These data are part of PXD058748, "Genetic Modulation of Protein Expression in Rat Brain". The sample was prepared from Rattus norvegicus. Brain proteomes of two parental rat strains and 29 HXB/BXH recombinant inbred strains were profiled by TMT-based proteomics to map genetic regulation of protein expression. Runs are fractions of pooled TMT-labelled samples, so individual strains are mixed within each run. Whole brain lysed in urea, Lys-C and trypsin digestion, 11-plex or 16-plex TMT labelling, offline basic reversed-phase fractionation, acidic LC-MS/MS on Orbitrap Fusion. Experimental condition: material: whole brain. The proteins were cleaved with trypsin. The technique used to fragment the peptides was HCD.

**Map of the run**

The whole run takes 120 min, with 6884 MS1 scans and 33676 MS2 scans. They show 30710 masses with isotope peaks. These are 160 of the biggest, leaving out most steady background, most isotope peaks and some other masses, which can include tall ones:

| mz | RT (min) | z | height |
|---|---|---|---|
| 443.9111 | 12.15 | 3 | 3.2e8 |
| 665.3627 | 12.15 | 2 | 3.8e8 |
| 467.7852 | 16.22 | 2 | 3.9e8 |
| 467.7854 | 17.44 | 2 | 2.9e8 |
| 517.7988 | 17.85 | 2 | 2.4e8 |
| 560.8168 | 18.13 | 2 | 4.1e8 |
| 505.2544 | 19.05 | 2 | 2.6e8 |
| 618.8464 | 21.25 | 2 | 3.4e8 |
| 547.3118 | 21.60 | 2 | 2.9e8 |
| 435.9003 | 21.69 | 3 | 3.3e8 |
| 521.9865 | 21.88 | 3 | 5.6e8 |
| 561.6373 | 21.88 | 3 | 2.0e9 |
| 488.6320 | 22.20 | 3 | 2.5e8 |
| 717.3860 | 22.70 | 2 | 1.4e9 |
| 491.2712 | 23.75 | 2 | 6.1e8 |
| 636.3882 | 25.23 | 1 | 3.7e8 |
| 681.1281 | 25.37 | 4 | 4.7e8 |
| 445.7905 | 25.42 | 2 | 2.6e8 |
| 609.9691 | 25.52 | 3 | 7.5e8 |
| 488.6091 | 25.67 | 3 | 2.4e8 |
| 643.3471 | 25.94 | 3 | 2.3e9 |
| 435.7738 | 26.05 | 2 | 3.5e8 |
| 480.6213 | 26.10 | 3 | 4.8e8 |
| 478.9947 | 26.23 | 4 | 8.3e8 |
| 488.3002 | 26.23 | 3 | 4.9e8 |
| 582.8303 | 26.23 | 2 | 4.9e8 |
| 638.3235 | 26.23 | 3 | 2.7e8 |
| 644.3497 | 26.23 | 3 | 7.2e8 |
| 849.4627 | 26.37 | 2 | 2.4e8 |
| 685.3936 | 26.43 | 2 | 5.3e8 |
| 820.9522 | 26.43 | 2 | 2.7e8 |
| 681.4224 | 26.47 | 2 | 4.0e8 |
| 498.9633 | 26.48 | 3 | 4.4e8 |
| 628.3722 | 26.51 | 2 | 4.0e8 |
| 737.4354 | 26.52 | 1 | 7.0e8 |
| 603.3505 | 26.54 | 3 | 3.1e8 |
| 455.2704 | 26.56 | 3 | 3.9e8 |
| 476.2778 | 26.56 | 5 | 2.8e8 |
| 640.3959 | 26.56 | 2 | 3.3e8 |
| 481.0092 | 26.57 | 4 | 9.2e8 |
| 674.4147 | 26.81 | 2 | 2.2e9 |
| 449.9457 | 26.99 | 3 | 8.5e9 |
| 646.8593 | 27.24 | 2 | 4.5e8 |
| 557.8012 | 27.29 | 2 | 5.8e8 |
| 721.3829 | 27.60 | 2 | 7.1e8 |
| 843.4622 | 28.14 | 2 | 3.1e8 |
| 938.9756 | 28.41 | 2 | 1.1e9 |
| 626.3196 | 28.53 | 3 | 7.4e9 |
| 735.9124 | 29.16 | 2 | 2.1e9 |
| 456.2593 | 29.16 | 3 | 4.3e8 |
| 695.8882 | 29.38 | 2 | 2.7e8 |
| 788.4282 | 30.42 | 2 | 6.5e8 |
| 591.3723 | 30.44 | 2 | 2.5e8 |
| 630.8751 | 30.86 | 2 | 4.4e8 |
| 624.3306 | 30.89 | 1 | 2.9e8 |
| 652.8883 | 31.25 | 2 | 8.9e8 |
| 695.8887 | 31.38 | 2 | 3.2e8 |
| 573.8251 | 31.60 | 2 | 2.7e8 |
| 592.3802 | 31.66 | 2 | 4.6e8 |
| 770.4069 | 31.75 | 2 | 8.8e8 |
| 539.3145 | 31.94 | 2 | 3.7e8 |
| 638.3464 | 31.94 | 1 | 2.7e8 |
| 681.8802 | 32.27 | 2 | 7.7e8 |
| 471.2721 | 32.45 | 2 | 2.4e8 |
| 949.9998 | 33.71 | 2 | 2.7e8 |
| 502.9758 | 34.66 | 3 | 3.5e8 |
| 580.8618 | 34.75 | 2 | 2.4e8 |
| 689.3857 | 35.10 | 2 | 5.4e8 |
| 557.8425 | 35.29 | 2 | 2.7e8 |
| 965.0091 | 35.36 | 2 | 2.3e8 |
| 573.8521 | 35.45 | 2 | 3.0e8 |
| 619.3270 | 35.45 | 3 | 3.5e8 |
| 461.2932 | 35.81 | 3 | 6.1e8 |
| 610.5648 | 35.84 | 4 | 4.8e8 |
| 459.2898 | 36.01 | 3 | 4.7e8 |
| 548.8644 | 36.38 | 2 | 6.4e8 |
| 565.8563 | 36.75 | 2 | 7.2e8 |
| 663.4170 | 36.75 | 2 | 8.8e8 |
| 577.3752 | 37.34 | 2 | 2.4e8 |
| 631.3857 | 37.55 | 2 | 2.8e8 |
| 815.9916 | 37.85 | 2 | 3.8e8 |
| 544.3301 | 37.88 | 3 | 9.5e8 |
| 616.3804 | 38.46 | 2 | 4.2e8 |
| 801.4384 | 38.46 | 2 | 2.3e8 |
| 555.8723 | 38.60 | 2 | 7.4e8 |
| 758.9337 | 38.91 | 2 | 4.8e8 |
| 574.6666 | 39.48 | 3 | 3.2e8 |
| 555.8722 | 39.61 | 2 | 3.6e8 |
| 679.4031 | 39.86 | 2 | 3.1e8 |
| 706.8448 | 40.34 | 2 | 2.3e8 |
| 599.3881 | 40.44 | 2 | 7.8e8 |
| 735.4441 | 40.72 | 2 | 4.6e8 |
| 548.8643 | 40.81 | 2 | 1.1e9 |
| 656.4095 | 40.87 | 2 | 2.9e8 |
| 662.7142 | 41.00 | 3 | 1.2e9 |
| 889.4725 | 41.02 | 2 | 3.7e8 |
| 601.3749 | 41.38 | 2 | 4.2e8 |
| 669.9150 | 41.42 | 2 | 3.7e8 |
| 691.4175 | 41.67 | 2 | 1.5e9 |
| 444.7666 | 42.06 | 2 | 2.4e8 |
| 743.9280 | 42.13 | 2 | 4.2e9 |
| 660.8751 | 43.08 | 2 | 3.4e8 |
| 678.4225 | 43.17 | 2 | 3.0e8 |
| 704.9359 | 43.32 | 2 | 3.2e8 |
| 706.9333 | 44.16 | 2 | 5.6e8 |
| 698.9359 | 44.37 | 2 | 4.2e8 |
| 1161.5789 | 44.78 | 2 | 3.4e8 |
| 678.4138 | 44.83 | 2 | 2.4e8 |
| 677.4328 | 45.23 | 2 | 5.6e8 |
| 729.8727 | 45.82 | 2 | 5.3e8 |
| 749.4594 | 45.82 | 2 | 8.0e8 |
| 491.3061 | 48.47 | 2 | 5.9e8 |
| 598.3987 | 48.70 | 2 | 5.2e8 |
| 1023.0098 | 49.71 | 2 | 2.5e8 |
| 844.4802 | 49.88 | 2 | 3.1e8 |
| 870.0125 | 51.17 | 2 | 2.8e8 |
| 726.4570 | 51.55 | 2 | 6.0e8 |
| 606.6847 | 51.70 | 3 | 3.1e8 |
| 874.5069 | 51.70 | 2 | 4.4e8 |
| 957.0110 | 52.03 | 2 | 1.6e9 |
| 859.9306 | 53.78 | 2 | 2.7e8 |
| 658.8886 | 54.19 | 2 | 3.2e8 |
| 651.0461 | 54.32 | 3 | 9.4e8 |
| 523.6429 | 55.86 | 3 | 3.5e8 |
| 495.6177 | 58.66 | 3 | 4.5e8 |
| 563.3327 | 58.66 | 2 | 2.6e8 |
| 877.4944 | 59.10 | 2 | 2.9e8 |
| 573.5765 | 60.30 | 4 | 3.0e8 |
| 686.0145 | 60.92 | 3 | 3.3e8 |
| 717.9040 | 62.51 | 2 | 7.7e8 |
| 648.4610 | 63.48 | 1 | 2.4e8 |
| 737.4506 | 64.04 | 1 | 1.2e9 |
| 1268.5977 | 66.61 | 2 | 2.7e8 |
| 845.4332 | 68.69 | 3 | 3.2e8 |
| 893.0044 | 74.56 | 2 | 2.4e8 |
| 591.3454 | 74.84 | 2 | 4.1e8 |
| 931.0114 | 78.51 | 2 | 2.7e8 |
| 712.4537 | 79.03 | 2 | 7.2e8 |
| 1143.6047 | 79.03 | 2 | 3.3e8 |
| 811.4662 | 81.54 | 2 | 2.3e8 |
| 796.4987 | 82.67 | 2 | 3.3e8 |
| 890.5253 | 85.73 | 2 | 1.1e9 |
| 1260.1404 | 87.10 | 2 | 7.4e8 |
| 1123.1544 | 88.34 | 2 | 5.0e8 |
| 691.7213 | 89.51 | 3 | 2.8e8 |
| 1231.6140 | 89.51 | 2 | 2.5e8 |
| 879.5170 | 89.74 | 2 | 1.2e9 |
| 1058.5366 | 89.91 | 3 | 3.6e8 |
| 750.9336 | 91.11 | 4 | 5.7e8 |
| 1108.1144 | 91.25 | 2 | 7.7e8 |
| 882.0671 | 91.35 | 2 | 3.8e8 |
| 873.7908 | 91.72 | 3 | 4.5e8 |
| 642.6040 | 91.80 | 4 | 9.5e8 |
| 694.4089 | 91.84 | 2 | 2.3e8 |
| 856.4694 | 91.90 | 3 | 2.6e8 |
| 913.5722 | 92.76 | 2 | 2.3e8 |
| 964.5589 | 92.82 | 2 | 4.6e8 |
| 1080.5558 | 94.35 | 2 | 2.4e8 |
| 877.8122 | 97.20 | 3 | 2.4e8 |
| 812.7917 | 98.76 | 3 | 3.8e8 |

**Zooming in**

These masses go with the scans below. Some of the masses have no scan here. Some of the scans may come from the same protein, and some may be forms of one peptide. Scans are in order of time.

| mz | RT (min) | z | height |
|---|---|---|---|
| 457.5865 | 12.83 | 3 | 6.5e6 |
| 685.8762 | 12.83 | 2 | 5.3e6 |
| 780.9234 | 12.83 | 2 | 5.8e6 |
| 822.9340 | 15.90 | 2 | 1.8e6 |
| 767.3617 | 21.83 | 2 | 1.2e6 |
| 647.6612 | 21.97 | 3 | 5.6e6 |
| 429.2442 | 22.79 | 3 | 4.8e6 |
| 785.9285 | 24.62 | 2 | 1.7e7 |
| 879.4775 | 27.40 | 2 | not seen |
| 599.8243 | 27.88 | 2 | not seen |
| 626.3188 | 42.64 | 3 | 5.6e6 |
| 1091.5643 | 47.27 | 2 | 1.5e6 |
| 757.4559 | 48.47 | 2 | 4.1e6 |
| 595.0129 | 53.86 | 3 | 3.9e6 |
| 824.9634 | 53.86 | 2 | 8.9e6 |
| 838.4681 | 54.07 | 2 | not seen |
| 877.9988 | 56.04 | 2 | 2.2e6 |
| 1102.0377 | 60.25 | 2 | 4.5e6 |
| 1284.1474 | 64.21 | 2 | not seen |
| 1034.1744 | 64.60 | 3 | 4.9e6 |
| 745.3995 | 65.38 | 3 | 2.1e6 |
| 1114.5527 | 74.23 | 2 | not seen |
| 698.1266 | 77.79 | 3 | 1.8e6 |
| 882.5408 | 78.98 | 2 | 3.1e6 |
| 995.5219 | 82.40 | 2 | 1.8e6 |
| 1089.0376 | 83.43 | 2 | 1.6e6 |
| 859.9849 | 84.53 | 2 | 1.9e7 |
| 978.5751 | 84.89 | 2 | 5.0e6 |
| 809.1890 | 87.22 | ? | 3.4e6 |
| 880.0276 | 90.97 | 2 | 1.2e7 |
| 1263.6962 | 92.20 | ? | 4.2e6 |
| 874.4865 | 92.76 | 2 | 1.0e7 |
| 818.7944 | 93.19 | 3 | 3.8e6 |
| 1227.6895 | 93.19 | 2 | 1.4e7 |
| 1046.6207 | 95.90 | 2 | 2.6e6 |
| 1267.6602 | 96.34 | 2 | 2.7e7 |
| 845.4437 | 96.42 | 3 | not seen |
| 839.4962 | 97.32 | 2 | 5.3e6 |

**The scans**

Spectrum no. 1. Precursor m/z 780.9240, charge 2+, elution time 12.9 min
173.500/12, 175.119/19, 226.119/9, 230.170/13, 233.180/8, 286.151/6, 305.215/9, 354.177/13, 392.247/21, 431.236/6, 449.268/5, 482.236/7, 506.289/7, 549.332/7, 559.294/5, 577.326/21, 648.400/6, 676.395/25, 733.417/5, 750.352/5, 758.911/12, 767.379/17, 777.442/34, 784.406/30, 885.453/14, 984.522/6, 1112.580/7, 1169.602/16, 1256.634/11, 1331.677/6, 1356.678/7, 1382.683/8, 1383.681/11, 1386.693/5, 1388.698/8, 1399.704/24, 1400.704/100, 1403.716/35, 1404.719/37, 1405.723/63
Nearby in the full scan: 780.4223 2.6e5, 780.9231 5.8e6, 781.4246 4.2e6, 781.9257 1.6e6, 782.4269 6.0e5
Plausible peptides: {"[+304.2071]-SGGAVTPQQQQR": "firm"}
Protein: Adenylate cyclase type 5 (Adcy5, Q04400)
Marked peaks:
175.119,y1
286.151,y2-NH3
305.215,whole tag
354.177,int PQQ
392.247,b1
431.236,y3
449.268,b2
482.236,int PQQQ
506.289,b3
549.332,a4
559.294,y4
577.326,b4
648.400,a5
676.395,b5
767.379,y6-NH3
777.442,b6
784.406,y6
885.453,y7
984.522,y8
1112.580,y10
1169.602,y11

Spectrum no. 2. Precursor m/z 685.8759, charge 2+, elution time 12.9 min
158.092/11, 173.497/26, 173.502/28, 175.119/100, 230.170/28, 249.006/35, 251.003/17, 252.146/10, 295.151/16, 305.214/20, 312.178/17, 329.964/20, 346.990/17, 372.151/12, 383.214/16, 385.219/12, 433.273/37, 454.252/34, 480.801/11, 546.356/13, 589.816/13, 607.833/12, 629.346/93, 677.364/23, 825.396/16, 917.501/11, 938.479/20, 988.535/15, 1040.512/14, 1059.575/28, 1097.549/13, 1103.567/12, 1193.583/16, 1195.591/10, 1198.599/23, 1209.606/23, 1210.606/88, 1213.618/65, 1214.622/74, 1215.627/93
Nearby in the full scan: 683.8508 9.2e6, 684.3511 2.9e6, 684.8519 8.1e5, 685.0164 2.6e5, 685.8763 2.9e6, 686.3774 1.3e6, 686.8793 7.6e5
Plausible peptides: {"[+304.2071]-QINQEAAHR": "firm"}
Protein: HECT-type E3 ubiquitin transferase (Nedd4l, A0A0G2JUY1)
Marked peaks:
158.092,y1-NH3
175.119,y1
295.151,y2-NH3
305.214,whole tag
312.178,y2
372.151,int NQE
383.214,y3
433.273,b1
454.252,y4
546.356,b2
589.816,b8-H2O^2+
677.364,precursor-NH3^2+
825.396,y7
917.501,b5
938.479,y8
988.535,b6
1059.575,b7

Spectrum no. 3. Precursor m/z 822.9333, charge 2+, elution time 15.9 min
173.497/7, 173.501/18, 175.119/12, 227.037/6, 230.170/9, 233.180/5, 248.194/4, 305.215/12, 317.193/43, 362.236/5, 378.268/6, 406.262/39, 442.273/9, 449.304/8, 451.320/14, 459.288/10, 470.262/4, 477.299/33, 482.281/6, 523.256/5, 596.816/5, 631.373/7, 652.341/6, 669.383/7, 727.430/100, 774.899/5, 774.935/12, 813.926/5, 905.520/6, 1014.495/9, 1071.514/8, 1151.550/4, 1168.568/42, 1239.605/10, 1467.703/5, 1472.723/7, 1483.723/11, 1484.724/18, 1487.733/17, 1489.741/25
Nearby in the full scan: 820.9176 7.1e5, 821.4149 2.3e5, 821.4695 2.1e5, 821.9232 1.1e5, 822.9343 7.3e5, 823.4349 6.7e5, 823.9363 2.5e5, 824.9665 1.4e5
Plausible peptides: {"[+304.2071]-TAPGPGTAQAGDAAR": "good"}
Protein: Synaptogyrin 3 (Syngr3, D4ABK1)
Marked peaks:
175.119,y1
305.215,whole tag
317.193,y3
378.268,a1
406.262,b1
449.304,a2
459.288,b2-H2O
477.299,b2
631.373,b4
813.926,precursor-H2O^2+
1014.495,y11
1071.514,y12
1151.550,y13-NH3
1168.568,y13
1239.605,y14

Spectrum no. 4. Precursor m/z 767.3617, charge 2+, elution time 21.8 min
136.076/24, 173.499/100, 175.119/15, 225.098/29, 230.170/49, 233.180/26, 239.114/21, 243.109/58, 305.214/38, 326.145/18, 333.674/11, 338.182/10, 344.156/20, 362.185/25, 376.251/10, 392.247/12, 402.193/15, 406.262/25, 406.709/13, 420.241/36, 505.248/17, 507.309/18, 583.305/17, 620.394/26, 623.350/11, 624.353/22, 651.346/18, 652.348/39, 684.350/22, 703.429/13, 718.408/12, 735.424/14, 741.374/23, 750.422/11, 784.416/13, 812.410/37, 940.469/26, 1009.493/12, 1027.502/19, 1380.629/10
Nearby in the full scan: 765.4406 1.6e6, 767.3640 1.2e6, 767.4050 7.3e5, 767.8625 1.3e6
Plausible peptides: {"[+304.2071]-DYTGAQSYTHS": "firm"}
Protein: Myelin protein zero-like 1 (Mpzl1, A0A8I6A952)
Marked peaks:
136.076,imm(Y)
225.098,y2-H2O
243.109,y2
305.214,whole tag
326.145,y3-H2O
344.156,y3
392.247,a1
420.241,b1
583.305,b2
684.350,b3
741.374,b4
784.416,a5
812.410,b5
940.469,b6
1009.493,b7-H2O
1027.502,b7

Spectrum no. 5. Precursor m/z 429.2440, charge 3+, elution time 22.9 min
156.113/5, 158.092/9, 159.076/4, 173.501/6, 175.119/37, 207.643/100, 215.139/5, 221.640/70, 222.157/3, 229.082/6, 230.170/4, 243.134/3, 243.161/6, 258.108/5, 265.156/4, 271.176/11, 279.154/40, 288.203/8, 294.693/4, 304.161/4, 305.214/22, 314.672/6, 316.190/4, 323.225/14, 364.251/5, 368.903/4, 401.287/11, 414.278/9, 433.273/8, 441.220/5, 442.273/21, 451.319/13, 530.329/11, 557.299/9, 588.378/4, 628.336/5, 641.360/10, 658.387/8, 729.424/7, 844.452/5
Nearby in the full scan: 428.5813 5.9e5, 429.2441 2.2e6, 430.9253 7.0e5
Plausible peptides: {"[+304.2071]-HDAQEILR": "firm"}
Protein: Small G protein signaling modulator 2 (Sgsm2, A0A0U1RS33)
Marked peaks:
158.092,y1-NH3
175.119,y1
215.139,int EI-CO
221.640,b1^2+
243.134,int EI
258.108,int QE
271.176,y2-NH3
279.154,b2^2+
288.203,y2
305.214,whole tag
314.672,b3^2+
401.287,y3
414.278,a1
442.273,b1
530.329,y4
557.299,b2
628.336,b3
641.360,y5-NH3
658.387,y5
729.424,y6
844.452,y7

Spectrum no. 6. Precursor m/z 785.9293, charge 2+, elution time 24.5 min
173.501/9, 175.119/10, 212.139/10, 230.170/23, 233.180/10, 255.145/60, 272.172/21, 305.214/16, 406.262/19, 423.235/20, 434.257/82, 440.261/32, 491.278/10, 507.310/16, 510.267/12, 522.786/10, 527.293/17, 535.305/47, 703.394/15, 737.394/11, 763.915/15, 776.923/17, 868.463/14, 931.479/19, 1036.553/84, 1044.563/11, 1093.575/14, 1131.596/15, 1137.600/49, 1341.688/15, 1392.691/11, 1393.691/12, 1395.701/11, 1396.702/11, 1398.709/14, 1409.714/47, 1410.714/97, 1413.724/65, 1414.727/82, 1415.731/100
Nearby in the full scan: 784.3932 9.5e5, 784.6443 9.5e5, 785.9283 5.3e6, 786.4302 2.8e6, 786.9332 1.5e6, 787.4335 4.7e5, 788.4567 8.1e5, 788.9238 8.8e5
Plausible peptides: {"[+304.2071]-ETPAGGNLSPAPR": "firm"}
Protein: Protein PRRC2A (Prrc2a, Q6MG48)
Marked peaks:
175.119,y1
255.145,y2-NH3
272.172,y2
305.214,whole tag
406.262,a1
423.235,y4-NH3
434.257,b1
440.261,y4
507.310,a2
510.267,y5-NH3
527.293,y5
535.305,b2
703.394,b4
737.394,y7-NH3
776.923,precursor-H2O^2+
868.463,y9
931.479,b7
1036.553,y11
1044.563,b8
1131.596,b9
1137.600,y12

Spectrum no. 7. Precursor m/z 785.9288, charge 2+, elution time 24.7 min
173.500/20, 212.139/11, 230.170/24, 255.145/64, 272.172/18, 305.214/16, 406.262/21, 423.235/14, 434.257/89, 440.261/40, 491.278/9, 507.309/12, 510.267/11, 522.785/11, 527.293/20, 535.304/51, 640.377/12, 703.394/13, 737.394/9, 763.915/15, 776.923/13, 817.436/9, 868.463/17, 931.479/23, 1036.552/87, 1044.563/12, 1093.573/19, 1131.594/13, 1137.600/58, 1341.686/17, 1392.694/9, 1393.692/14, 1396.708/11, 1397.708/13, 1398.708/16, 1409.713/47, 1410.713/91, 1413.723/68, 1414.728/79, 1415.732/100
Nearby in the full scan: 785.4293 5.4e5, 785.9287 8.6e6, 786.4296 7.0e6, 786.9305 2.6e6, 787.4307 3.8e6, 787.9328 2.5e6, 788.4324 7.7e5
Same precursor as scan 6 and at about the same time. Recurring here: scan 6's b8, b9, y2, y4, y5, y9, y11 and y12.
Plausible peptides: {"[+304.2071]-ETPAGGNLSPAPR": "firm"}
Protein: Protein PRRC2A (Prrc2a, Q6MG48)
Marked peaks:
255.145,y2-NH3
272.172,y2
305.214,whole tag
406.262,a1
423.235,y4-NH3
434.257,b1
440.261,y4
507.309,a2
510.267,y5-NH3
527.293,y5
535.304,b2
640.377,y6
703.394,b4
737.394,y7-NH3
776.923,precursor-H2O^2+
817.436,b6
868.463,y9
931.479,b7
1036.552,y11
1044.563,b8
1131.594,b9
1137.600,y12

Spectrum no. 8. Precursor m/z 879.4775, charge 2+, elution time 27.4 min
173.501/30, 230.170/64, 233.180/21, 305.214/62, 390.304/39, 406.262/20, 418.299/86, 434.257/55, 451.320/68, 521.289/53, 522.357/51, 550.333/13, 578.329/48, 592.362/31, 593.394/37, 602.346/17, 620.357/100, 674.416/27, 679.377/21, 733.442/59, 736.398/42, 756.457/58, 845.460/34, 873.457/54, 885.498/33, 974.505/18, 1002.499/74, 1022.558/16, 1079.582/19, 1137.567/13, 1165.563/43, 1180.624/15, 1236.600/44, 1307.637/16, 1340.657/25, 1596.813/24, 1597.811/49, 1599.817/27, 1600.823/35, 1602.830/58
Plausible peptides: {"[+304.2071]-LC[+57.0215]TGHEYAAK[+304.2071]": "firm"}
Protein: Calcium/calmodulin-dependent protein kinase type II subunit beta (Camk2b, P08413)
Marked peaks:
305.214,whole tag
390.304,a1
418.299,b1
451.320,y1
522.357,y2
550.333,a2
578.329,b2
593.394,y3
679.377,b3
736.398,b4
756.457,y4
845.460,a5
873.457,b5
885.498,y5
974.505,a6
1002.499,b6
1022.558,y6
1079.582,y7
1137.567,a7
1165.563,b7
1180.624,y8
1236.600,b8
1307.637,b9
1340.657,y9

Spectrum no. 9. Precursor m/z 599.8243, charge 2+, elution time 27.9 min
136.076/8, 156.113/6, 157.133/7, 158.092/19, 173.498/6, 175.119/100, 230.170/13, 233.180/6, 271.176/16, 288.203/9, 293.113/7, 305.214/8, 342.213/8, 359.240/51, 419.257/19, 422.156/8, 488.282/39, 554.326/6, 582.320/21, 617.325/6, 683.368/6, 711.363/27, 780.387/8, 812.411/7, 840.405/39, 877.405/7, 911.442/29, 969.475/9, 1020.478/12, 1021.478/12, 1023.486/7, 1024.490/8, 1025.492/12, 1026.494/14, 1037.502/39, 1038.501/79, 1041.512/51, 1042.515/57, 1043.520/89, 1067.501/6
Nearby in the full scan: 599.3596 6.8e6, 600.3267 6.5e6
Plausible peptides: {"[+304.2071]-NYEEALR": "firm"}
Protein: Vacuolar protein sorting-associated protein 4A (Vps4a, Q793F9)
Marked peaks:
136.076,imm(Y)
158.092,y1-NH3
175.119,y1
271.176,y2-NH3
288.203,y2
293.113,int YE
305.214,whole tag
342.213,y3-NH3
359.240,y3
419.257,b1
422.156,int YEE
488.282,y4
554.326,a2
582.320,b2
617.325,y5
683.368,a3
711.363,b3
780.387,y6
812.411,a4
840.405,b4
911.442,b5

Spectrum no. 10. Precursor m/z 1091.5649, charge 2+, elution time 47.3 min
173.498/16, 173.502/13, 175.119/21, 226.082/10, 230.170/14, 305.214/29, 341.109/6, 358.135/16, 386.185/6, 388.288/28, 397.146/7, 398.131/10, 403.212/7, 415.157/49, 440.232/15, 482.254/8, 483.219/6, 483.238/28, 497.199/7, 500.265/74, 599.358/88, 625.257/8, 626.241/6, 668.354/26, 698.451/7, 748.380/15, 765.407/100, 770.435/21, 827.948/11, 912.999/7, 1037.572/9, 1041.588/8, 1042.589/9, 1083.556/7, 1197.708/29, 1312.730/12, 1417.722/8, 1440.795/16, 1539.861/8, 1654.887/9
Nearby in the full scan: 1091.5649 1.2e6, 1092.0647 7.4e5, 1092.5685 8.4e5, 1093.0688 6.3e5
Plausible peptides: {"[+42.0106]-SNNGLDVQDK[+304.2071]PPAPPMR": "firm"}
Protein: Serine/threonine-protein kinase PAK 1 (Pak1, P35465)
Marked peaks:
175.119,y1
226.082,b2-H2O
305.214,whole tag
341.109,b3-NH3
358.135,b3
386.185,y3-NH3
397.146,b4-H2O
398.131,b4-NH3
403.212,y3
415.157,b4
482.254,y4-H2O
483.238,y4-NH3
500.265,y4
599.358,y8^2+
625.257,b6-H2O
626.241,b6-NH3
668.354,y6
698.451,int K[+304.2071]PPA
748.380,y7-NH3
765.407,y7
770.435,y11^2+
827.948,y12^2+
912.999,y14^2+
1197.708,y8
1312.730,y9
1417.722,b10
1440.795,y10
1539.861,y11
1654.887,y12

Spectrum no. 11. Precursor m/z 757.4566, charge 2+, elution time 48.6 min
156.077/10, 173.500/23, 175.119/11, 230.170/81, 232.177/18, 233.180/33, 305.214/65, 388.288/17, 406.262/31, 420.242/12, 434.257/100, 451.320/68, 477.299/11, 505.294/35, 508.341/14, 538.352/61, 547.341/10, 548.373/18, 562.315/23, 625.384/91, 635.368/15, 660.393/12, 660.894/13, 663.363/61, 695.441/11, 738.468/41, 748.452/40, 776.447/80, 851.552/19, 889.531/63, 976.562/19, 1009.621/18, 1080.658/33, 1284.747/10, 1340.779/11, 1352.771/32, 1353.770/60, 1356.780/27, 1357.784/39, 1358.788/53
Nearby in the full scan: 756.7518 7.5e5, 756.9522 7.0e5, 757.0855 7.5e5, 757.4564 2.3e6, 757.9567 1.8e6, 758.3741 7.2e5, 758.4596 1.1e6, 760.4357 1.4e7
Plausible peptides: {"[+304.2071]-EAGTLLSSK[+304.2071]": "firm"}
Protein: Ankyrin repeat and MYND domain containing 2 (Ankmy2, A0ABK0LW01)
Marked peaks:
305.214,whole tag
406.262,a1
434.257,b1
451.320,y1
477.299,a2
505.294,b2
538.352,y2
562.315,b3
625.384,y3
635.368,a4
663.363,b4
738.468,y4
748.452,precursor-H2O^2+
776.447,b5
851.552,y5
889.531,b6
976.562,b7
1009.621,y7
1080.658,y8

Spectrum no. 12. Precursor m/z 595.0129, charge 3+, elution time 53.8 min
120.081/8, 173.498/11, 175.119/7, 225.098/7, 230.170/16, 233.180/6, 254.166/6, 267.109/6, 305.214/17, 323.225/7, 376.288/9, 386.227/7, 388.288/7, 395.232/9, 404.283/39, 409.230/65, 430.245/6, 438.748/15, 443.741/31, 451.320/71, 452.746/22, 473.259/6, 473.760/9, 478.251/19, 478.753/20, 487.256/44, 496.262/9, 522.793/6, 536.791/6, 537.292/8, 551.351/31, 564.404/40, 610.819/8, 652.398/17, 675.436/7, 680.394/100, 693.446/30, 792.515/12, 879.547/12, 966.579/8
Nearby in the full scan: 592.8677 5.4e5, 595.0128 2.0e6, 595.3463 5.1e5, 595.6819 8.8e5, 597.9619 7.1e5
Plausible peptides: {"[+304.2071]-VFEHSSVELK[+304.2071]": "firm"}
Protein: S-formylglutathione hydrolase (Esd, B0BNE5)
Marked peaks:
120.081,imm(F)
225.098,int HS
267.109,int EH
305.214,whole tag
376.288,a1
404.283,b1
409.230,b4^2+
443.741,b5-H2O^2+
451.320,y1
452.746,b5^2+
487.256,b6-H2O^2+
496.262,b6^2+
536.791,b7-H2O^2+
537.292,b7-H2O^2+ M+1
551.351,b2
564.404,y2
652.398,a3
675.436,y3-H2O
680.394,b3
693.446,y3
792.515,y4
879.547,y5
966.579,y6

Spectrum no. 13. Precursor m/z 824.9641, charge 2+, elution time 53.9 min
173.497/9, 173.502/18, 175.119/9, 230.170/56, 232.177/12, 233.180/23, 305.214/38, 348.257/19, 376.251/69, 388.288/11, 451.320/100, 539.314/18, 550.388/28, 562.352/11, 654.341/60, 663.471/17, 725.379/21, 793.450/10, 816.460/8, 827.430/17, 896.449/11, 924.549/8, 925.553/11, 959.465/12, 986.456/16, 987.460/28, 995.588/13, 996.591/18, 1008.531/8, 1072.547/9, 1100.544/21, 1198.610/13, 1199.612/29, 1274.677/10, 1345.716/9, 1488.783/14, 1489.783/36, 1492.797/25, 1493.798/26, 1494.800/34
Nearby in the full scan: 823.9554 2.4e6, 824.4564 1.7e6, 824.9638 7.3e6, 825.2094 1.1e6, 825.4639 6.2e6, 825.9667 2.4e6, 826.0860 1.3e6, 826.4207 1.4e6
Plausible peptides: {"[+304.2071]-AYDATC[+57.0215]LVK[+304.2071]": "firm"}
Protein: S-formylglutathione hydrolase (Esd, B0BNE5)
Marked peaks:
305.214,whole tag
348.257,a1
376.251,b1
451.320,y1
539.314,b2
550.388,y2
654.341,b3
663.471,y3
725.379,b4
924.549,y5
986.456,b6
995.588,y6
1198.610,b8

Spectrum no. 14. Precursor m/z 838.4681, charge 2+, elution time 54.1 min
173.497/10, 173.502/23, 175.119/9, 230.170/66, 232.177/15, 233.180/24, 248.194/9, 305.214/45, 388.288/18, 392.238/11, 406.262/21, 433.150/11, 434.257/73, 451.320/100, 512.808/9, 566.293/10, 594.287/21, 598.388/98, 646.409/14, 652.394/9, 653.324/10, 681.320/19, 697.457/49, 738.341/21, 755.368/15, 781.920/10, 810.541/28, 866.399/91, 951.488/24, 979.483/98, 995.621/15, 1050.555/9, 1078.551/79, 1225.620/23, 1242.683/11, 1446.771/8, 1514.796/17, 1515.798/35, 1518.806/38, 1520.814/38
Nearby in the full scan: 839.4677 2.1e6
Plausible peptides: {"[+304.2071]-EC[+57.0215]SGQLVFK[+304.2071]": "firm"}
Protein: Poly [ADP-ribose] polymerase 1 (Parp1, P27008)
Marked peaks:
305.214,whole tag
406.262,a1
433.150,int C[+57.0215]SGQ
434.257,b1
451.320,y1
566.293,a2
594.287,b2
598.388,y2
653.324,a3
681.320,b3
697.457,y3
738.341,b4
810.541,y4
866.399,b5
951.488,a6
979.483,b6
995.621,y6
1050.555,a7
1078.551,b7
1225.620,b8
1242.683,y8

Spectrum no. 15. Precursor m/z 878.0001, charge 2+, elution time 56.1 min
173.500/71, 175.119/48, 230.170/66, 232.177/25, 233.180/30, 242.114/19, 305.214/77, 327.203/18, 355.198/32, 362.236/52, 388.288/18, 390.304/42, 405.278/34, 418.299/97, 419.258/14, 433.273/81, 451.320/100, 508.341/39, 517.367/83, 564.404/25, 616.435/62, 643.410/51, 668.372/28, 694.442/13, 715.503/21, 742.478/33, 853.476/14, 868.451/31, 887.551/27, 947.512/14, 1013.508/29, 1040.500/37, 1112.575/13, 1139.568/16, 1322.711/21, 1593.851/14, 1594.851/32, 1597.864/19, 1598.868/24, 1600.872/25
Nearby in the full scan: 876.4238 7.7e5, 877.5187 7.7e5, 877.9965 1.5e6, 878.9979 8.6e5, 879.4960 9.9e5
Plausible peptides: {"[+304.2071]-IVVVGDAEC[+57.0215]GK[+304.2071]": "firm"}
Protein: Rho family GTPase 2 (Rnd2, Q5HZE6)
Marked peaks:
305.214,whole tag
390.304,a1
418.299,b1
451.320,y1
508.341,y2
517.367,b2
616.435,b3
668.372,y3
715.503,b4
868.451,y5
887.551,b6
1040.500,y7
1139.568,y8

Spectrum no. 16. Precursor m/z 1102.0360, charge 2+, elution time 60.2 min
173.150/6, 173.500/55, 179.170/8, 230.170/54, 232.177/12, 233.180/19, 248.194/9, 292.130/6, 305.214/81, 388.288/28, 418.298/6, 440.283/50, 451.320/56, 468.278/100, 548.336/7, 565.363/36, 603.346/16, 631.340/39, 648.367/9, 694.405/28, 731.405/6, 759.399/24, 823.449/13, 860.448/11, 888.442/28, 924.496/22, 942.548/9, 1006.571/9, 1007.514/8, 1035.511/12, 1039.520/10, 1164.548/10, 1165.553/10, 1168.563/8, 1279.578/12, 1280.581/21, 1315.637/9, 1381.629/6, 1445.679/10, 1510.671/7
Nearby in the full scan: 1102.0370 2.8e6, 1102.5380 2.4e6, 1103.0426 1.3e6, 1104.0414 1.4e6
Plausible peptides: {"[+304.2071]-YYQEFEDTEENK[+304.2071]": "firm"}
Protein: ADP-ribosylation factor-like protein 2-binding protein (Arl2bp, Q4V8C5)
Marked peaks:
292.130,int YQ
305.214,whole tag
440.283,a1
451.320,y1
468.278,b1
548.336,y2-NH3
565.363,y2
603.346,a2
631.340,b2
694.405,y3
731.405,a3
759.399,b3
823.449,y4
860.448,a4
888.442,b4
924.496,y5
1007.514,a5
1035.511,b5
1039.520,y6
1164.548,b6
1165.553,b6 M+1
1168.563,y7
1279.578,b7
1315.637,y8

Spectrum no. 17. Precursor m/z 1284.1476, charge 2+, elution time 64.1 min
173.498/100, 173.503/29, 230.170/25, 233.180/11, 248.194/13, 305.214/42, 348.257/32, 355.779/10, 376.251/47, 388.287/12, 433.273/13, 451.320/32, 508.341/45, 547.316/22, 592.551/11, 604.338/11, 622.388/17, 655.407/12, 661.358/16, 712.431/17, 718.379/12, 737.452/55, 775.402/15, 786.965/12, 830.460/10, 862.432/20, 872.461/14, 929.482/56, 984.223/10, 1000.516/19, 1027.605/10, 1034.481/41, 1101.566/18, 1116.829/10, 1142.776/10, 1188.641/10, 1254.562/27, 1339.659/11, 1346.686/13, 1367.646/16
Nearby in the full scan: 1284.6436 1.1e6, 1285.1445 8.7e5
Plausible peptides: {"[+304.2071]-AGGGGGGGSGDYGLVTAGC[+57.0215]GFGK[+304.2071]": "firm"}
Protein: Protein phosphatase (Pptc7, A6J1A7)
Marked peaks:
305.214,whole tag
348.257,a1
376.251,b1
433.273,b2
451.320,y1
508.341,y2
547.316,b4
604.338,b5
655.407,y3
661.358,b6
712.431,y4
718.379,b7
775.402,b8
862.432,b9
872.461,y5
929.482,y6
1000.516,y7
1034.481,b11
1101.566,y8
1254.562,b13
1339.659,a14
1367.646,b14

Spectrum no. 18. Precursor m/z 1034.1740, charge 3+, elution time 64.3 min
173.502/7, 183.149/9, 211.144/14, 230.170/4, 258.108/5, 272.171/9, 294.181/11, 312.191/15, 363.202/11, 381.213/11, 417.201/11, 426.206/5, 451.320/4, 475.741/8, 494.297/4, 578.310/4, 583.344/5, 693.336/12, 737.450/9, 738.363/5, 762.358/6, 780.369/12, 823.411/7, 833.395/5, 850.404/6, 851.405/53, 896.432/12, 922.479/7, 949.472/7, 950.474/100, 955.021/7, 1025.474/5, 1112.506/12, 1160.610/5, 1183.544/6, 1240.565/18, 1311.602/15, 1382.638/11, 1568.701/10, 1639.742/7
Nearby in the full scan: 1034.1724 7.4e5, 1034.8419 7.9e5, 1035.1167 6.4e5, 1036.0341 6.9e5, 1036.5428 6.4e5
Plausible peptides: {"[+304.2071]-ASDDSAVPLTSLAGEAAGASEGTSAGNHPR": "firm"}
Protein: Sodium-dependent phosphate transporter 2 (Slc20a2, Q63488)
Marked peaks:
183.149,int PL-CO
211.144,int PL
258.108,int AGE
272.171,y2
294.181,int PLT-H2O
312.191,int PLT
578.310,b3
583.344,int PLTSLA
693.336,b4
738.363,y7
762.358,b5-H2O
780.369,b5
823.411,a6
833.395,b6-H2O
851.405,b6
896.432,y9
922.479,a7
950.474,b7
1025.474,y10
1112.506,y11
1160.610,b9
1183.544,y12
1240.565,y13
1311.602,y14
1382.638,y15
1568.701,y17
1639.742,y18

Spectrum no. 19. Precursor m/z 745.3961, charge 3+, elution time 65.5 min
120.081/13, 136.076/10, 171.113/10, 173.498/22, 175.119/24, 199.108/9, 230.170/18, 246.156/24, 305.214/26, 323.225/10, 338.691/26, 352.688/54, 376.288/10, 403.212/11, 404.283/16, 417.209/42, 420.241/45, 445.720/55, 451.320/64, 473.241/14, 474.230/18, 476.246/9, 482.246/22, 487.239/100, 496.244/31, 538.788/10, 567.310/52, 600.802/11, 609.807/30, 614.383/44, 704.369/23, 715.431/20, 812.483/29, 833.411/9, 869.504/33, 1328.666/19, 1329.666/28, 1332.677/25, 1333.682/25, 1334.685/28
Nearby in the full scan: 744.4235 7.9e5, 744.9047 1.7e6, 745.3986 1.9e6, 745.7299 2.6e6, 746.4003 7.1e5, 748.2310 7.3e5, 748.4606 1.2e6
Plausible peptides: {"[+304.2071]-DFHEGTINFGPTYK[+304.2071]": "firm"}
Protein: Synaptojanin-2 (Synj2, O55207)
Marked peaks:
120.081,imm(F)
136.076,imm(Y)
171.113,int PT-CO
199.108,int PT
305.214,whole tag
352.688,b3^2+
417.209,b4^2+
420.241,b1
445.720,b5^2+
451.320,y1
487.239,b6-H2O^2+
496.244,b6^2+
567.310,b2
600.802,b8-H2O^2+
609.807,b8^2+
614.383,y2
704.369,b3
715.431,y3
812.483,y4
833.411,b4
869.504,y5

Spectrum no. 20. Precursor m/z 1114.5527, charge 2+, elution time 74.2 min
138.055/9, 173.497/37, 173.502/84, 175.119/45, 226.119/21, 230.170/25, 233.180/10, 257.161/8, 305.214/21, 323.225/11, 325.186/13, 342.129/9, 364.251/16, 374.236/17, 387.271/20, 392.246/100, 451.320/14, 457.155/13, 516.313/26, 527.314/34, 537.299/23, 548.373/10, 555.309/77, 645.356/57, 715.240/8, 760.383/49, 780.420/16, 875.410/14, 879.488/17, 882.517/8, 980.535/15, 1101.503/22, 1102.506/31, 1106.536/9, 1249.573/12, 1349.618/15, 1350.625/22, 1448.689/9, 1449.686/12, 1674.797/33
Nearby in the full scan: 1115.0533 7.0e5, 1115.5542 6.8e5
Plausible peptides: {"[+304.2071]-SYPQVTFPEDDEEIVR": "firm"}
Protein: Sprouty-related, EVH1 domain-containing protein 2 (Spred2, Q3C2P8)
Marked peaks:
175.119,y1
226.119,int PQ
257.161,y2-NH3
305.214,whole tag
325.186,int PQV
342.129,int PED
364.251,a1
387.271,y3
392.246,b1
457.155,int PEDD
516.313,y4
527.314,a2
537.299,b2-H2O
555.309,b2
645.356,y5
715.240,int PEDDEE
760.383,y6
780.420,b4
875.410,y7
879.488,b5
980.535,b6
1101.503,y9
1349.618,y11
1350.625,y11 M+1
1448.689,y12
1449.686,y12 M+1

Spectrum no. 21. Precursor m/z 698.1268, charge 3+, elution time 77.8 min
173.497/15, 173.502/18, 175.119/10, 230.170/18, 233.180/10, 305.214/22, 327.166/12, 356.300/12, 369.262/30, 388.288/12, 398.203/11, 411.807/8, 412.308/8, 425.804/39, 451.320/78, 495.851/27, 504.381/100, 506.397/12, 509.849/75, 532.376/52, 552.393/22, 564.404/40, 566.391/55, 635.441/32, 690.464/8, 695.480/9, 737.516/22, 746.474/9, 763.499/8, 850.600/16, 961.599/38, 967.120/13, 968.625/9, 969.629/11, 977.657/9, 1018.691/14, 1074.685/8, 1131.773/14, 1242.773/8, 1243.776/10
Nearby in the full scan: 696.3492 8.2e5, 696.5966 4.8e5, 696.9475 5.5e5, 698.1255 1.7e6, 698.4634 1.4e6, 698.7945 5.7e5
Plausible peptides: {"[+304.2071]-K[+304.2071]LPALPTQALK[+304.2071]": "firm"}
Protein: FERM domain containing 4A (Frmd4a, A0A8I6AR03)
Marked peaks:
305.214,whole tag
327.166,int PTQ
369.262,b1^2+
398.203,int PTQA
425.804,b2^2+
451.320,y1
509.849,b4^2+
564.404,y2
566.391,b5^2+
635.441,y3
737.516,b1
746.474,y4-NH3
763.499,y4
850.600,b2
961.599,y6
1018.691,b4
1074.685,y7
1131.773,b5
1242.773,y9
1243.776,y9 M+1

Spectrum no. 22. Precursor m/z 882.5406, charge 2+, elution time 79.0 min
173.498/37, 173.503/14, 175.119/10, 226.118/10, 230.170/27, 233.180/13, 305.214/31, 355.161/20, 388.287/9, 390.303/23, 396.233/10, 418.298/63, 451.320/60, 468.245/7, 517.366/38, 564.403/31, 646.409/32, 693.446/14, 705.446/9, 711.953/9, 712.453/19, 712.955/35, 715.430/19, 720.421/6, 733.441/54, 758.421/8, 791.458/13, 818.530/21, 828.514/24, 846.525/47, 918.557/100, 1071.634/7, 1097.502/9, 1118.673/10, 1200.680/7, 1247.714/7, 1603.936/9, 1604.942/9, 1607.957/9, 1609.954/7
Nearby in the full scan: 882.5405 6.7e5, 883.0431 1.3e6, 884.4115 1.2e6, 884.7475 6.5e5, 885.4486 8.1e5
Plausible peptides: {"[+304.2071]-LVESLPQEIK[+304.2071]": "firm"}
Protein: Large ribosomal subunit protein bL12m (Mrpl12, D3ZXF9)
Marked peaks:
226.118,int PQ
305.214,whole tag
355.161,int PQE
390.303,a1
418.298,b1
451.320,y1
468.245,int LPQE
517.366,b2
564.403,y2
646.409,b3
693.446,y3
705.446,a4
715.430,b4-H2O
733.441,b4
818.530,a5
828.514,b5-H2O
846.525,b5
918.557,y5
1071.634,b7
1118.673,y7
1200.680,b8
1247.714,y8

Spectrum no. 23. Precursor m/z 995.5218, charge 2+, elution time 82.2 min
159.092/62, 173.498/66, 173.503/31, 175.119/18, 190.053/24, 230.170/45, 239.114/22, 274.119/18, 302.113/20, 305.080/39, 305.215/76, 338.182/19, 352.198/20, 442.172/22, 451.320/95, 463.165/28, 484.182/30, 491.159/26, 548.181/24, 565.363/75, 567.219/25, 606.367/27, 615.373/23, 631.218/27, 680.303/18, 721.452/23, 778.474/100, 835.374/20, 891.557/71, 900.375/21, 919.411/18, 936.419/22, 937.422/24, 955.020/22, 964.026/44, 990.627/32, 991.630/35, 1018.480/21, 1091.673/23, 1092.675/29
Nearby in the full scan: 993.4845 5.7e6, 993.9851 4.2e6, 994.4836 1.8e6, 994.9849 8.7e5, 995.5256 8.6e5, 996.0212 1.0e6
Plausible peptides: {"[+42.0106]-M[+15.9949]DWGTLHTVIGGVNK[+304.2071]": "firm"}
Protein: Gap junction protein (Gjb6, A6KHB2)
Marked peaks:
159.092,imm(W)
190.053,b1
239.114,int HT
274.119,int DW-CO
302.113,int DW
305.080,b2
305.215,whole tag
338.182,int HTV
352.198,int TLH
451.320,y1
463.165,a3
484.182,b4-CH4SO
491.159,b3
548.181,b4
565.363,y2
631.218,b5-H2O
721.452,y4
778.474,y5
835.374,b7-CH4SO
891.557,y6
936.419,b8-CH4SO
937.422,b8-CH4SO M+1
990.627,y7
991.630,y7 M+1
1091.673,y8
1092.675,y8 M+1

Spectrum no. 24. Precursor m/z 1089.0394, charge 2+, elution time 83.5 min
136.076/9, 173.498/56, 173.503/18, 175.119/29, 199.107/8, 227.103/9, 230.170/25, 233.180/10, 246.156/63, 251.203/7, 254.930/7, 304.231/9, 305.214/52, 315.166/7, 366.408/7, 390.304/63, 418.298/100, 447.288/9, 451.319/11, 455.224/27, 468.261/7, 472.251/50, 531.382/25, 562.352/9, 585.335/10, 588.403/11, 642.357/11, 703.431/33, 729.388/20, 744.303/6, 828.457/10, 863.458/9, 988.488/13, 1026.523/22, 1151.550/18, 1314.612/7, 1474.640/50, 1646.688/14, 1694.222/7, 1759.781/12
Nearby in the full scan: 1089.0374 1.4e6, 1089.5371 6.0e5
Plausible peptides: {"[+304.2071]-ILGDC[+57.0215]YYC[+57.0215]VSGLPEAR": "firm"}
Protein: Adenylate cyclase type 5 (Adcy5, Q04400) (or a close relative)
Marked peaks:
136.076,imm(Y)
175.119,y1
199.107,int PE-CO
227.103,int PE
246.156,y2
305.214,whole tag
390.304,a1
418.298,b1
455.224,y4-NH3
472.251,y4
531.382,b2
585.335,y5
588.403,b3
642.357,y6
703.431,b4
729.388,y7
828.457,y8
863.458,b5
988.488,y9
1026.523,b6
1151.550,y10
1314.612,y11
1474.640,y12
1646.688,y14
1759.781,y15

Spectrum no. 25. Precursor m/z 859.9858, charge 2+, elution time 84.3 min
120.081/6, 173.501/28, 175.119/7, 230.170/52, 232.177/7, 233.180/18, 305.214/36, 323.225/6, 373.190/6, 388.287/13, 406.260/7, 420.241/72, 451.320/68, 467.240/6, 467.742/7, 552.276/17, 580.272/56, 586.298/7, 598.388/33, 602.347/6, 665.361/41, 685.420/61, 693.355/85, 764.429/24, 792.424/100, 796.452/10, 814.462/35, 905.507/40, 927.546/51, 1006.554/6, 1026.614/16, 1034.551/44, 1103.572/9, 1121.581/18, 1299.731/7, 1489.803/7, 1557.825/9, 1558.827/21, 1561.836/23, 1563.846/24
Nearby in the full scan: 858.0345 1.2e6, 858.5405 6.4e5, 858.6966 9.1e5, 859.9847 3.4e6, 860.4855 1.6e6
Plausible peptides: {"[+304.2071]-DC[+57.0215]LVLESFK[+304.2071]": "firm"}
Protein: 1-phosphatidylinositol-4-phosphate 5-kinase (Pip5k1c, F1M8H6)
Marked peaks:
120.081,imm(F)
305.214,whole tag
373.190,int C[+57.0215]LV
420.241,b1
451.320,y1
552.276,a2
580.272,b2
598.388,y2
665.361,a3
685.420,y3
693.355,b3
764.429,a4
792.424,b4
796.452,y4-H2O
814.462,y4
905.507,b5
927.546,y5
1006.554,a6
1026.614,y6
1034.551,b6
1103.572,b7-H2O
1121.581,b7
1299.731,y8

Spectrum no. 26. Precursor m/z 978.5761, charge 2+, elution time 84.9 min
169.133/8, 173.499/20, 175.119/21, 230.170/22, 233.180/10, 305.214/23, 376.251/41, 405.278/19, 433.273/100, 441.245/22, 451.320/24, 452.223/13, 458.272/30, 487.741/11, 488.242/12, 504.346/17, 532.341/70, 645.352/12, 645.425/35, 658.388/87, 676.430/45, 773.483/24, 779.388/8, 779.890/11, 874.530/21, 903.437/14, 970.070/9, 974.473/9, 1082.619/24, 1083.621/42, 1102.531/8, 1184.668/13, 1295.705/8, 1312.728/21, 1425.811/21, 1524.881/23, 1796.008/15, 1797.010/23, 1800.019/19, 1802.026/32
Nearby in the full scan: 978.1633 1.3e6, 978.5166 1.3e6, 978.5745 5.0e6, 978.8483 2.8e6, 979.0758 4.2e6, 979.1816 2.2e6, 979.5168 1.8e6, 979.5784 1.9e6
Plausible peptides: {"[+304.2071]-QVIQTPLVDSLPVSR": "firm"}
Protein: SET binding factor 1 (Sbf1, M0RAP5)
Marked peaks:
175.119,y1
305.214,whole tag
405.278,a1
433.273,b1
441.245,y4-NH3
458.272,y4
504.346,a2
532.341,b2
645.425,b3
658.388,y6
773.483,b4
874.530,b5
970.070,precursor-NH3^2+
1082.619,y10

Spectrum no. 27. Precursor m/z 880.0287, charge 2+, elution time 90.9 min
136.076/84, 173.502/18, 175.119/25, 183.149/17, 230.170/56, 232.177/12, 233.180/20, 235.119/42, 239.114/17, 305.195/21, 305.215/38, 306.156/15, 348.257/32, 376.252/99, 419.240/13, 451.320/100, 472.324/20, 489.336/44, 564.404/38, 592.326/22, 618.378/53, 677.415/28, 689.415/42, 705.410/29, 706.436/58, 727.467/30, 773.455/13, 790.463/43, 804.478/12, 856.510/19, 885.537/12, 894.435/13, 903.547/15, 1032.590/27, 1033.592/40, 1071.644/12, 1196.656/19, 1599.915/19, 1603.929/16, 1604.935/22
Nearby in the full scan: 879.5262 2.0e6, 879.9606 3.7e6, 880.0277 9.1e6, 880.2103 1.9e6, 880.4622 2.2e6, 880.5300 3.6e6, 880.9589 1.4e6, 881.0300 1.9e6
Plausible peptides: {"[+304.2071]-ALEATIEYIK[+304.2071]": "firm"}
Protein: Talin 2 (Tln2, D3ZA84)
Marked peaks:
136.076,imm(Y)
305.215,whole tag
348.257,a1
376.252,b1
451.320,y1
489.336,b2
564.404,y2
618.378,b3
689.415,b4
727.467,y3
790.463,b5
856.510,y4
885.537,b6-H2O
903.547,b6
1032.590,b7

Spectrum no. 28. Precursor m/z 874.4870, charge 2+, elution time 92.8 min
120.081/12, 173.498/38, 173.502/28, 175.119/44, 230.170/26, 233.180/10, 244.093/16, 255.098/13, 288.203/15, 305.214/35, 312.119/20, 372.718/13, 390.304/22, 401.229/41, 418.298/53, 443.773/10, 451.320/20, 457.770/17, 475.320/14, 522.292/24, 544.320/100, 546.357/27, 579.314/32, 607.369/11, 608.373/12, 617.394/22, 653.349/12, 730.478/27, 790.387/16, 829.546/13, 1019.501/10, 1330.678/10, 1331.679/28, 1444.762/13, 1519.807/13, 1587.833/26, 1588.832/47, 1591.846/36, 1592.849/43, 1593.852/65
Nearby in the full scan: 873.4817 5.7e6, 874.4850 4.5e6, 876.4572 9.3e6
Plausible peptides: {"[+304.2071]-LGAALVEMDQQLR": "firm"}
Protein: Diacylglycerol kinase (Dgkd, A0ABK0M875)
Marked peaks:
175.119,y1
288.203,y2
305.214,whole tag
390.304,a1
418.298,b1
475.320,b2
544.320,y4
546.357,b3
617.394,b4
730.478,b5
790.387,y6
829.546,b6
1330.678,y12

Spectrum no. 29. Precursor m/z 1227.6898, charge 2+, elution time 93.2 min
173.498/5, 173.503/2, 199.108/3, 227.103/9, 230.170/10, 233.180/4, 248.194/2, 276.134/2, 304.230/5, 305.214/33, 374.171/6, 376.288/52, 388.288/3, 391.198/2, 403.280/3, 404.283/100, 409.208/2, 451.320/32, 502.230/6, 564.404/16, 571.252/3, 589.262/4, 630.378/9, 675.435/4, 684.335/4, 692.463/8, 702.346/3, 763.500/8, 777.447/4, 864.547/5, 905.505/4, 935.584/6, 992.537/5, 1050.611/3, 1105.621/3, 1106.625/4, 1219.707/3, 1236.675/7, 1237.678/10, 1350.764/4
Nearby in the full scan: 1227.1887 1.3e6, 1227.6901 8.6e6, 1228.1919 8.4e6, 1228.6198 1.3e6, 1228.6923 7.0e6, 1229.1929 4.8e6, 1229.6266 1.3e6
Plausible peptides: {"[+304.2071]-VPEFQSLIGEDATAQLK[+304.2071]": "firm"}
Protein: Mannose-6-phosphate isomerase (Mpi, Q68FX1)
Marked peaks:
199.108,int PE-CO
227.103,int PE
276.134,int FQ
305.214,whole tag
374.171,int PEF
376.288,a1
404.283,b1
451.320,y1
502.230,int PEFQ
564.404,y2
589.262,int PEFQS
630.378,b3
675.435,y3-NH3
692.463,y3
702.346,int PEFQSL
763.500,y4
777.447,b4
864.547,y5
905.505,b5
935.584,y6
992.537,b6
1050.611,y7
1105.621,b7
1236.675,y9
1237.678,y9 M+1

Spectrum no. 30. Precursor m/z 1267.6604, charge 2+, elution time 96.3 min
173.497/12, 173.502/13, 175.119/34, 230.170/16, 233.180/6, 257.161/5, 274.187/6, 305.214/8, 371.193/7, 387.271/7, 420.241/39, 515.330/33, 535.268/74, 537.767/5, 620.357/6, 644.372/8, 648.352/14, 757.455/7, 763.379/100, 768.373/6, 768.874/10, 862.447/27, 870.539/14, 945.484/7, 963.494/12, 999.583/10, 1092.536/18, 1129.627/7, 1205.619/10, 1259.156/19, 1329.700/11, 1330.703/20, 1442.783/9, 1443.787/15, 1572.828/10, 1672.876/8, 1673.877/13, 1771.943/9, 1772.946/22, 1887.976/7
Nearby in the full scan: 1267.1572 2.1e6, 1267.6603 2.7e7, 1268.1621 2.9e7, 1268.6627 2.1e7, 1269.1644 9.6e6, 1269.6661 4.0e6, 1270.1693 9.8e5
Plausible peptides: {"[+304.2071]-DDLDVTELSNEELLEQLVR": "firm"}
Protein: Solute carrier family 25 member 3 (Tmpo, A0A8I6AFR4)
Marked peaks:
175.119,y1
257.161,y2-NH3
274.187,y2
305.214,whole tag
371.193,int LEQ
387.271,y3
420.241,b1
515.330,y4
535.268,b2
620.357,a3
644.372,y5
648.352,b3
757.455,y6
763.379,b4
862.447,b5
870.539,y7
945.484,b6-H2O
963.494,b6
999.583,y8
1092.536,b7
1205.619,b8
1259.156,precursor-NH3^2+
1329.700,y11
1442.783,y12
1443.787,y12 M+1
1672.876,y14
1673.877,y14 M+1
1771.943,y15

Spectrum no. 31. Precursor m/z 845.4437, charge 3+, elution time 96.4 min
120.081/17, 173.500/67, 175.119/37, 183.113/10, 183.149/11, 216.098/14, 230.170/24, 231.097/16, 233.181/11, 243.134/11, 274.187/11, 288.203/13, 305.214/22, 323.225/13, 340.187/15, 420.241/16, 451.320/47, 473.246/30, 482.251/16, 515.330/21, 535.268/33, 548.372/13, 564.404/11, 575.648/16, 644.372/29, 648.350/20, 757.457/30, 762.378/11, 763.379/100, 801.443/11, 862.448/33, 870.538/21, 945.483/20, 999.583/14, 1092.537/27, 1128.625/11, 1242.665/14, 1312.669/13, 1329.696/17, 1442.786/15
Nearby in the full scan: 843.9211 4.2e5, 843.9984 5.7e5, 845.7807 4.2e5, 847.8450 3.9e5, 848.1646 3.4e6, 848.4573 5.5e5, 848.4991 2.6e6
The same neutral mass as scan 30, in a different charge state and at about the same time. Shared peaks include that scan's y2, y4, y5, y6, y7, y8, y11 and y12.
Plausible peptides: {"[+304.2071]-DDLDVTELSNEELLEQLVR": "firm"}
Protein: Solute carrier family 25 member 3 (Tmpo, A0A8I6AFR4)
Marked peaks:
175.119,y1
231.097,int TE
243.134,int EL
274.187,y2
305.214,whole tag
420.241,b1
515.330,y4
535.268,b2
644.372,y5
648.350,b3
757.457,y6
763.379,b4
862.448,b5
870.538,y7
945.483,b6-H2O
999.583,y8
1092.537,b7
1128.625,y9
1242.665,y10
1312.669,y11-NH3
1329.696,y11
1442.786,y12

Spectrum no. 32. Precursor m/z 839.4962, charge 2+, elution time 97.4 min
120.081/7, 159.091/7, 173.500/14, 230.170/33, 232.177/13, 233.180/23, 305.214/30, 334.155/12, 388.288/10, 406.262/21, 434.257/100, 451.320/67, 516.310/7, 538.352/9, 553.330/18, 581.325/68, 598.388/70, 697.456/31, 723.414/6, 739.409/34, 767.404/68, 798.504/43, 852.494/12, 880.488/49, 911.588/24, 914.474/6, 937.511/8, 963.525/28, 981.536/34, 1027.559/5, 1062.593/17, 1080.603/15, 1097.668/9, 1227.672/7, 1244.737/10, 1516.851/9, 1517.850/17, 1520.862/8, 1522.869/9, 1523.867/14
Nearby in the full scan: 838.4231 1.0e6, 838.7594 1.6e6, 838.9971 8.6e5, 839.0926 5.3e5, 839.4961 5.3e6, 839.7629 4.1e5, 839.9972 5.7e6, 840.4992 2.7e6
Plausible peptides: {"[+304.2071]-EWFFLLSK[+304.2071]": "fair", "[+304.2071]-EFWFLISK[+304.2071]": "speculative", "[+304.2071]-EWFFLISK[+304.2071]": "speculative"}
Protein: HECT-type E3 ubiquitin transferase (Nedd4l, A0A0G2JUY1)
Marked peaks (best match):
120.081,imm(F)
159.091,imm(W)
305.214,whole tag
406.262,a1
434.257,b1
451.320,y1
538.352,y2
739.409,a3
767.404,b3
911.588,y5
914.474,b4
1027.559,b5
1227.672,b7
1244.737,y7

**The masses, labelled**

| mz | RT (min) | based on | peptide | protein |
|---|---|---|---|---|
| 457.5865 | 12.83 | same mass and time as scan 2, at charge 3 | [+304.2071]-QINQEAAHR | Nedd4l |
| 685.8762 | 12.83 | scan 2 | [+304.2071]-QINQEAAHR | Nedd4l |
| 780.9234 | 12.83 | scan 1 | [+304.2071]-SGGAVTPQQQQR | Adcy5 |
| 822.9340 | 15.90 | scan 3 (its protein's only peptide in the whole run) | [+304.2071]-TAPGPGTAQAGDAAR | Syngr3 (rests on one peptide) |
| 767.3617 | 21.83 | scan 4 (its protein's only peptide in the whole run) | [+304.2071]-DYTGAQSYTHS | Mpzl1 (rests on one peptide) |
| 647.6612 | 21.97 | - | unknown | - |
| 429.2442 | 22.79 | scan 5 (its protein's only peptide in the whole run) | [+304.2071]-HDAQEILR | Sgsm2 (rests on one peptide) |
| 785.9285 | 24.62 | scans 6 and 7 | [+304.2071]-ETPAGGNLSPAPR | Prrc2a |
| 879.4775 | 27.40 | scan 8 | [+304.2071]-LC[+57.0215]TGHEYAAK[+304.2071] | Camk2b |
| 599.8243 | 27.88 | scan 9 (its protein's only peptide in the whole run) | [+304.2071]-NYEEALR | Vps4a (rests on one peptide) |
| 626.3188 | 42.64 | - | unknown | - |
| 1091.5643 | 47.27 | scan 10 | [+42.0106]-SNNGLDVQDK[+304.2071]PPAPPMR | Pak1 |
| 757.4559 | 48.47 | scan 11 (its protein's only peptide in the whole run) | [+304.2071]-EAGTLLSSK[+304.2071] | Ankmy2 (rests on one peptide) |
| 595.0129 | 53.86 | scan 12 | [+304.2071]-VFEHSSVELK[+304.2071] | Esd |
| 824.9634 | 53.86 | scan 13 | [+304.2071]-AYDATC[+57.0215]LVK[+304.2071] | Esd |
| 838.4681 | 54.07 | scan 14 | [+304.2071]-EC[+57.0215]SGQLVFK[+304.2071] | Parp1 |
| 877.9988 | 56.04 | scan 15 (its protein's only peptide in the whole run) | [+304.2071]-IVVVGDAEC[+57.0215]GK[+304.2071] | Rnd2 (rests on one peptide) |
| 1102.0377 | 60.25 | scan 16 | [+304.2071]-YYQEFEDTEENK[+304.2071] | Arl2bp |
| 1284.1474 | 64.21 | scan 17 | [+304.2071]-AGGGGGGGSGDYGLVTAGC[+57.0215]GFGK[+304.2071] | Pptc7 |
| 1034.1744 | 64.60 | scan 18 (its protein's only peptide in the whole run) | [+304.2071]-ASDDSAVPLTSLAGEAAGASEGTSAGNHPR | Slc20a2 (rests on one peptide) |
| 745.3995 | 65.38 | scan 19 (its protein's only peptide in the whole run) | [+304.2071]-DFHEGTINFGPTYK[+304.2071] | Synj2 (rests on one peptide) |
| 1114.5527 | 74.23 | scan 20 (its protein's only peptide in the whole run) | [+304.2071]-SYPQVTFPEDDEEIVR | Spred2 (rests on one peptide) |
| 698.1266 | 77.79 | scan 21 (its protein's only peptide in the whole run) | [+304.2071]-K[+304.2071]LPALPTQALK[+304.2071] | Frmd4a (rests on one peptide) |
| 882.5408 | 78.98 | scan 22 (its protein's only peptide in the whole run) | [+304.2071]-LVESLPQEIK[+304.2071] | Mrpl12 (rests on one peptide) |
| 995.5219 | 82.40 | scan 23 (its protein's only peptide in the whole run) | [+42.0106]-M[+15.9949]DWGTLHTVIGGVNK[+304.2071] | Gjb6 (rests on one peptide) |
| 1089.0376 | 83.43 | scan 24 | [+304.2071]-ILGDC[+57.0215]YYC[+57.0215]VSGLPEAR | Adcy5 (or a close relative) |
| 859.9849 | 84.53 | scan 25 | [+304.2071]-DC[+57.0215]LVLESFK[+304.2071] | Pip5k1c |
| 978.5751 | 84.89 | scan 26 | [+304.2071]-QVIQTPLVDSLPVSR | Sbf1 |
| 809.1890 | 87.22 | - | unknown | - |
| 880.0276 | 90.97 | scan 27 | [+304.2071]-ALEATIEYIK[+304.2071] | Tln2 |
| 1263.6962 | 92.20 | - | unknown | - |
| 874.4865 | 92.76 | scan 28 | [+304.2071]-LGAALVEMDQQLR | Dgkd |
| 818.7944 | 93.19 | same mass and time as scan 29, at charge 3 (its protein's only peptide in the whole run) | [+304.2071]-VPEFQSLIGEDATAQLK[+304.2071] | Mpi (rests on one peptide) |
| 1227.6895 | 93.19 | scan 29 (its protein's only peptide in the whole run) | [+304.2071]-VPEFQSLIGEDATAQLK[+304.2071] | Mpi (rests on one peptide) |
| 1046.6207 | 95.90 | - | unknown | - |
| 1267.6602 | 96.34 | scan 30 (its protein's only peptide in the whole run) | [+304.2071]-DDLDVTELSNEELLEQLVR | Tmpo (rests on one peptide) |
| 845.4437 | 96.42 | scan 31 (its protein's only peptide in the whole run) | [+304.2071]-DDLDVTELSNEELLEQLVR | Tmpo (rests on one peptide) |
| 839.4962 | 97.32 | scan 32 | [+304.2071]-EWFFLLSK[+304.2071] (I or L uncertain) | Nedd4l |

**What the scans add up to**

- Scans 1 and 24: 2 peptides of Adenylate cyclase type 5 (Adcy5, Q04400). These scans cover residues 57-68 and 516-531 of its 1262 residues. 1 of the peptides could also come from a close relative.
- Scans 2 and 32: 2 peptides of HECT-type E3 ubiquitin transferase (Nedd4l, A0A0G2JUY1). These scans cover residues 504-512 and 912-919 of its 1221 residues.
- Scans 12 and 13: 2 peptides of S-formylglutathione hydrolase (Esd, B0BNE5). These scans cover residues 18-27 and 201-209 of its 282 residues.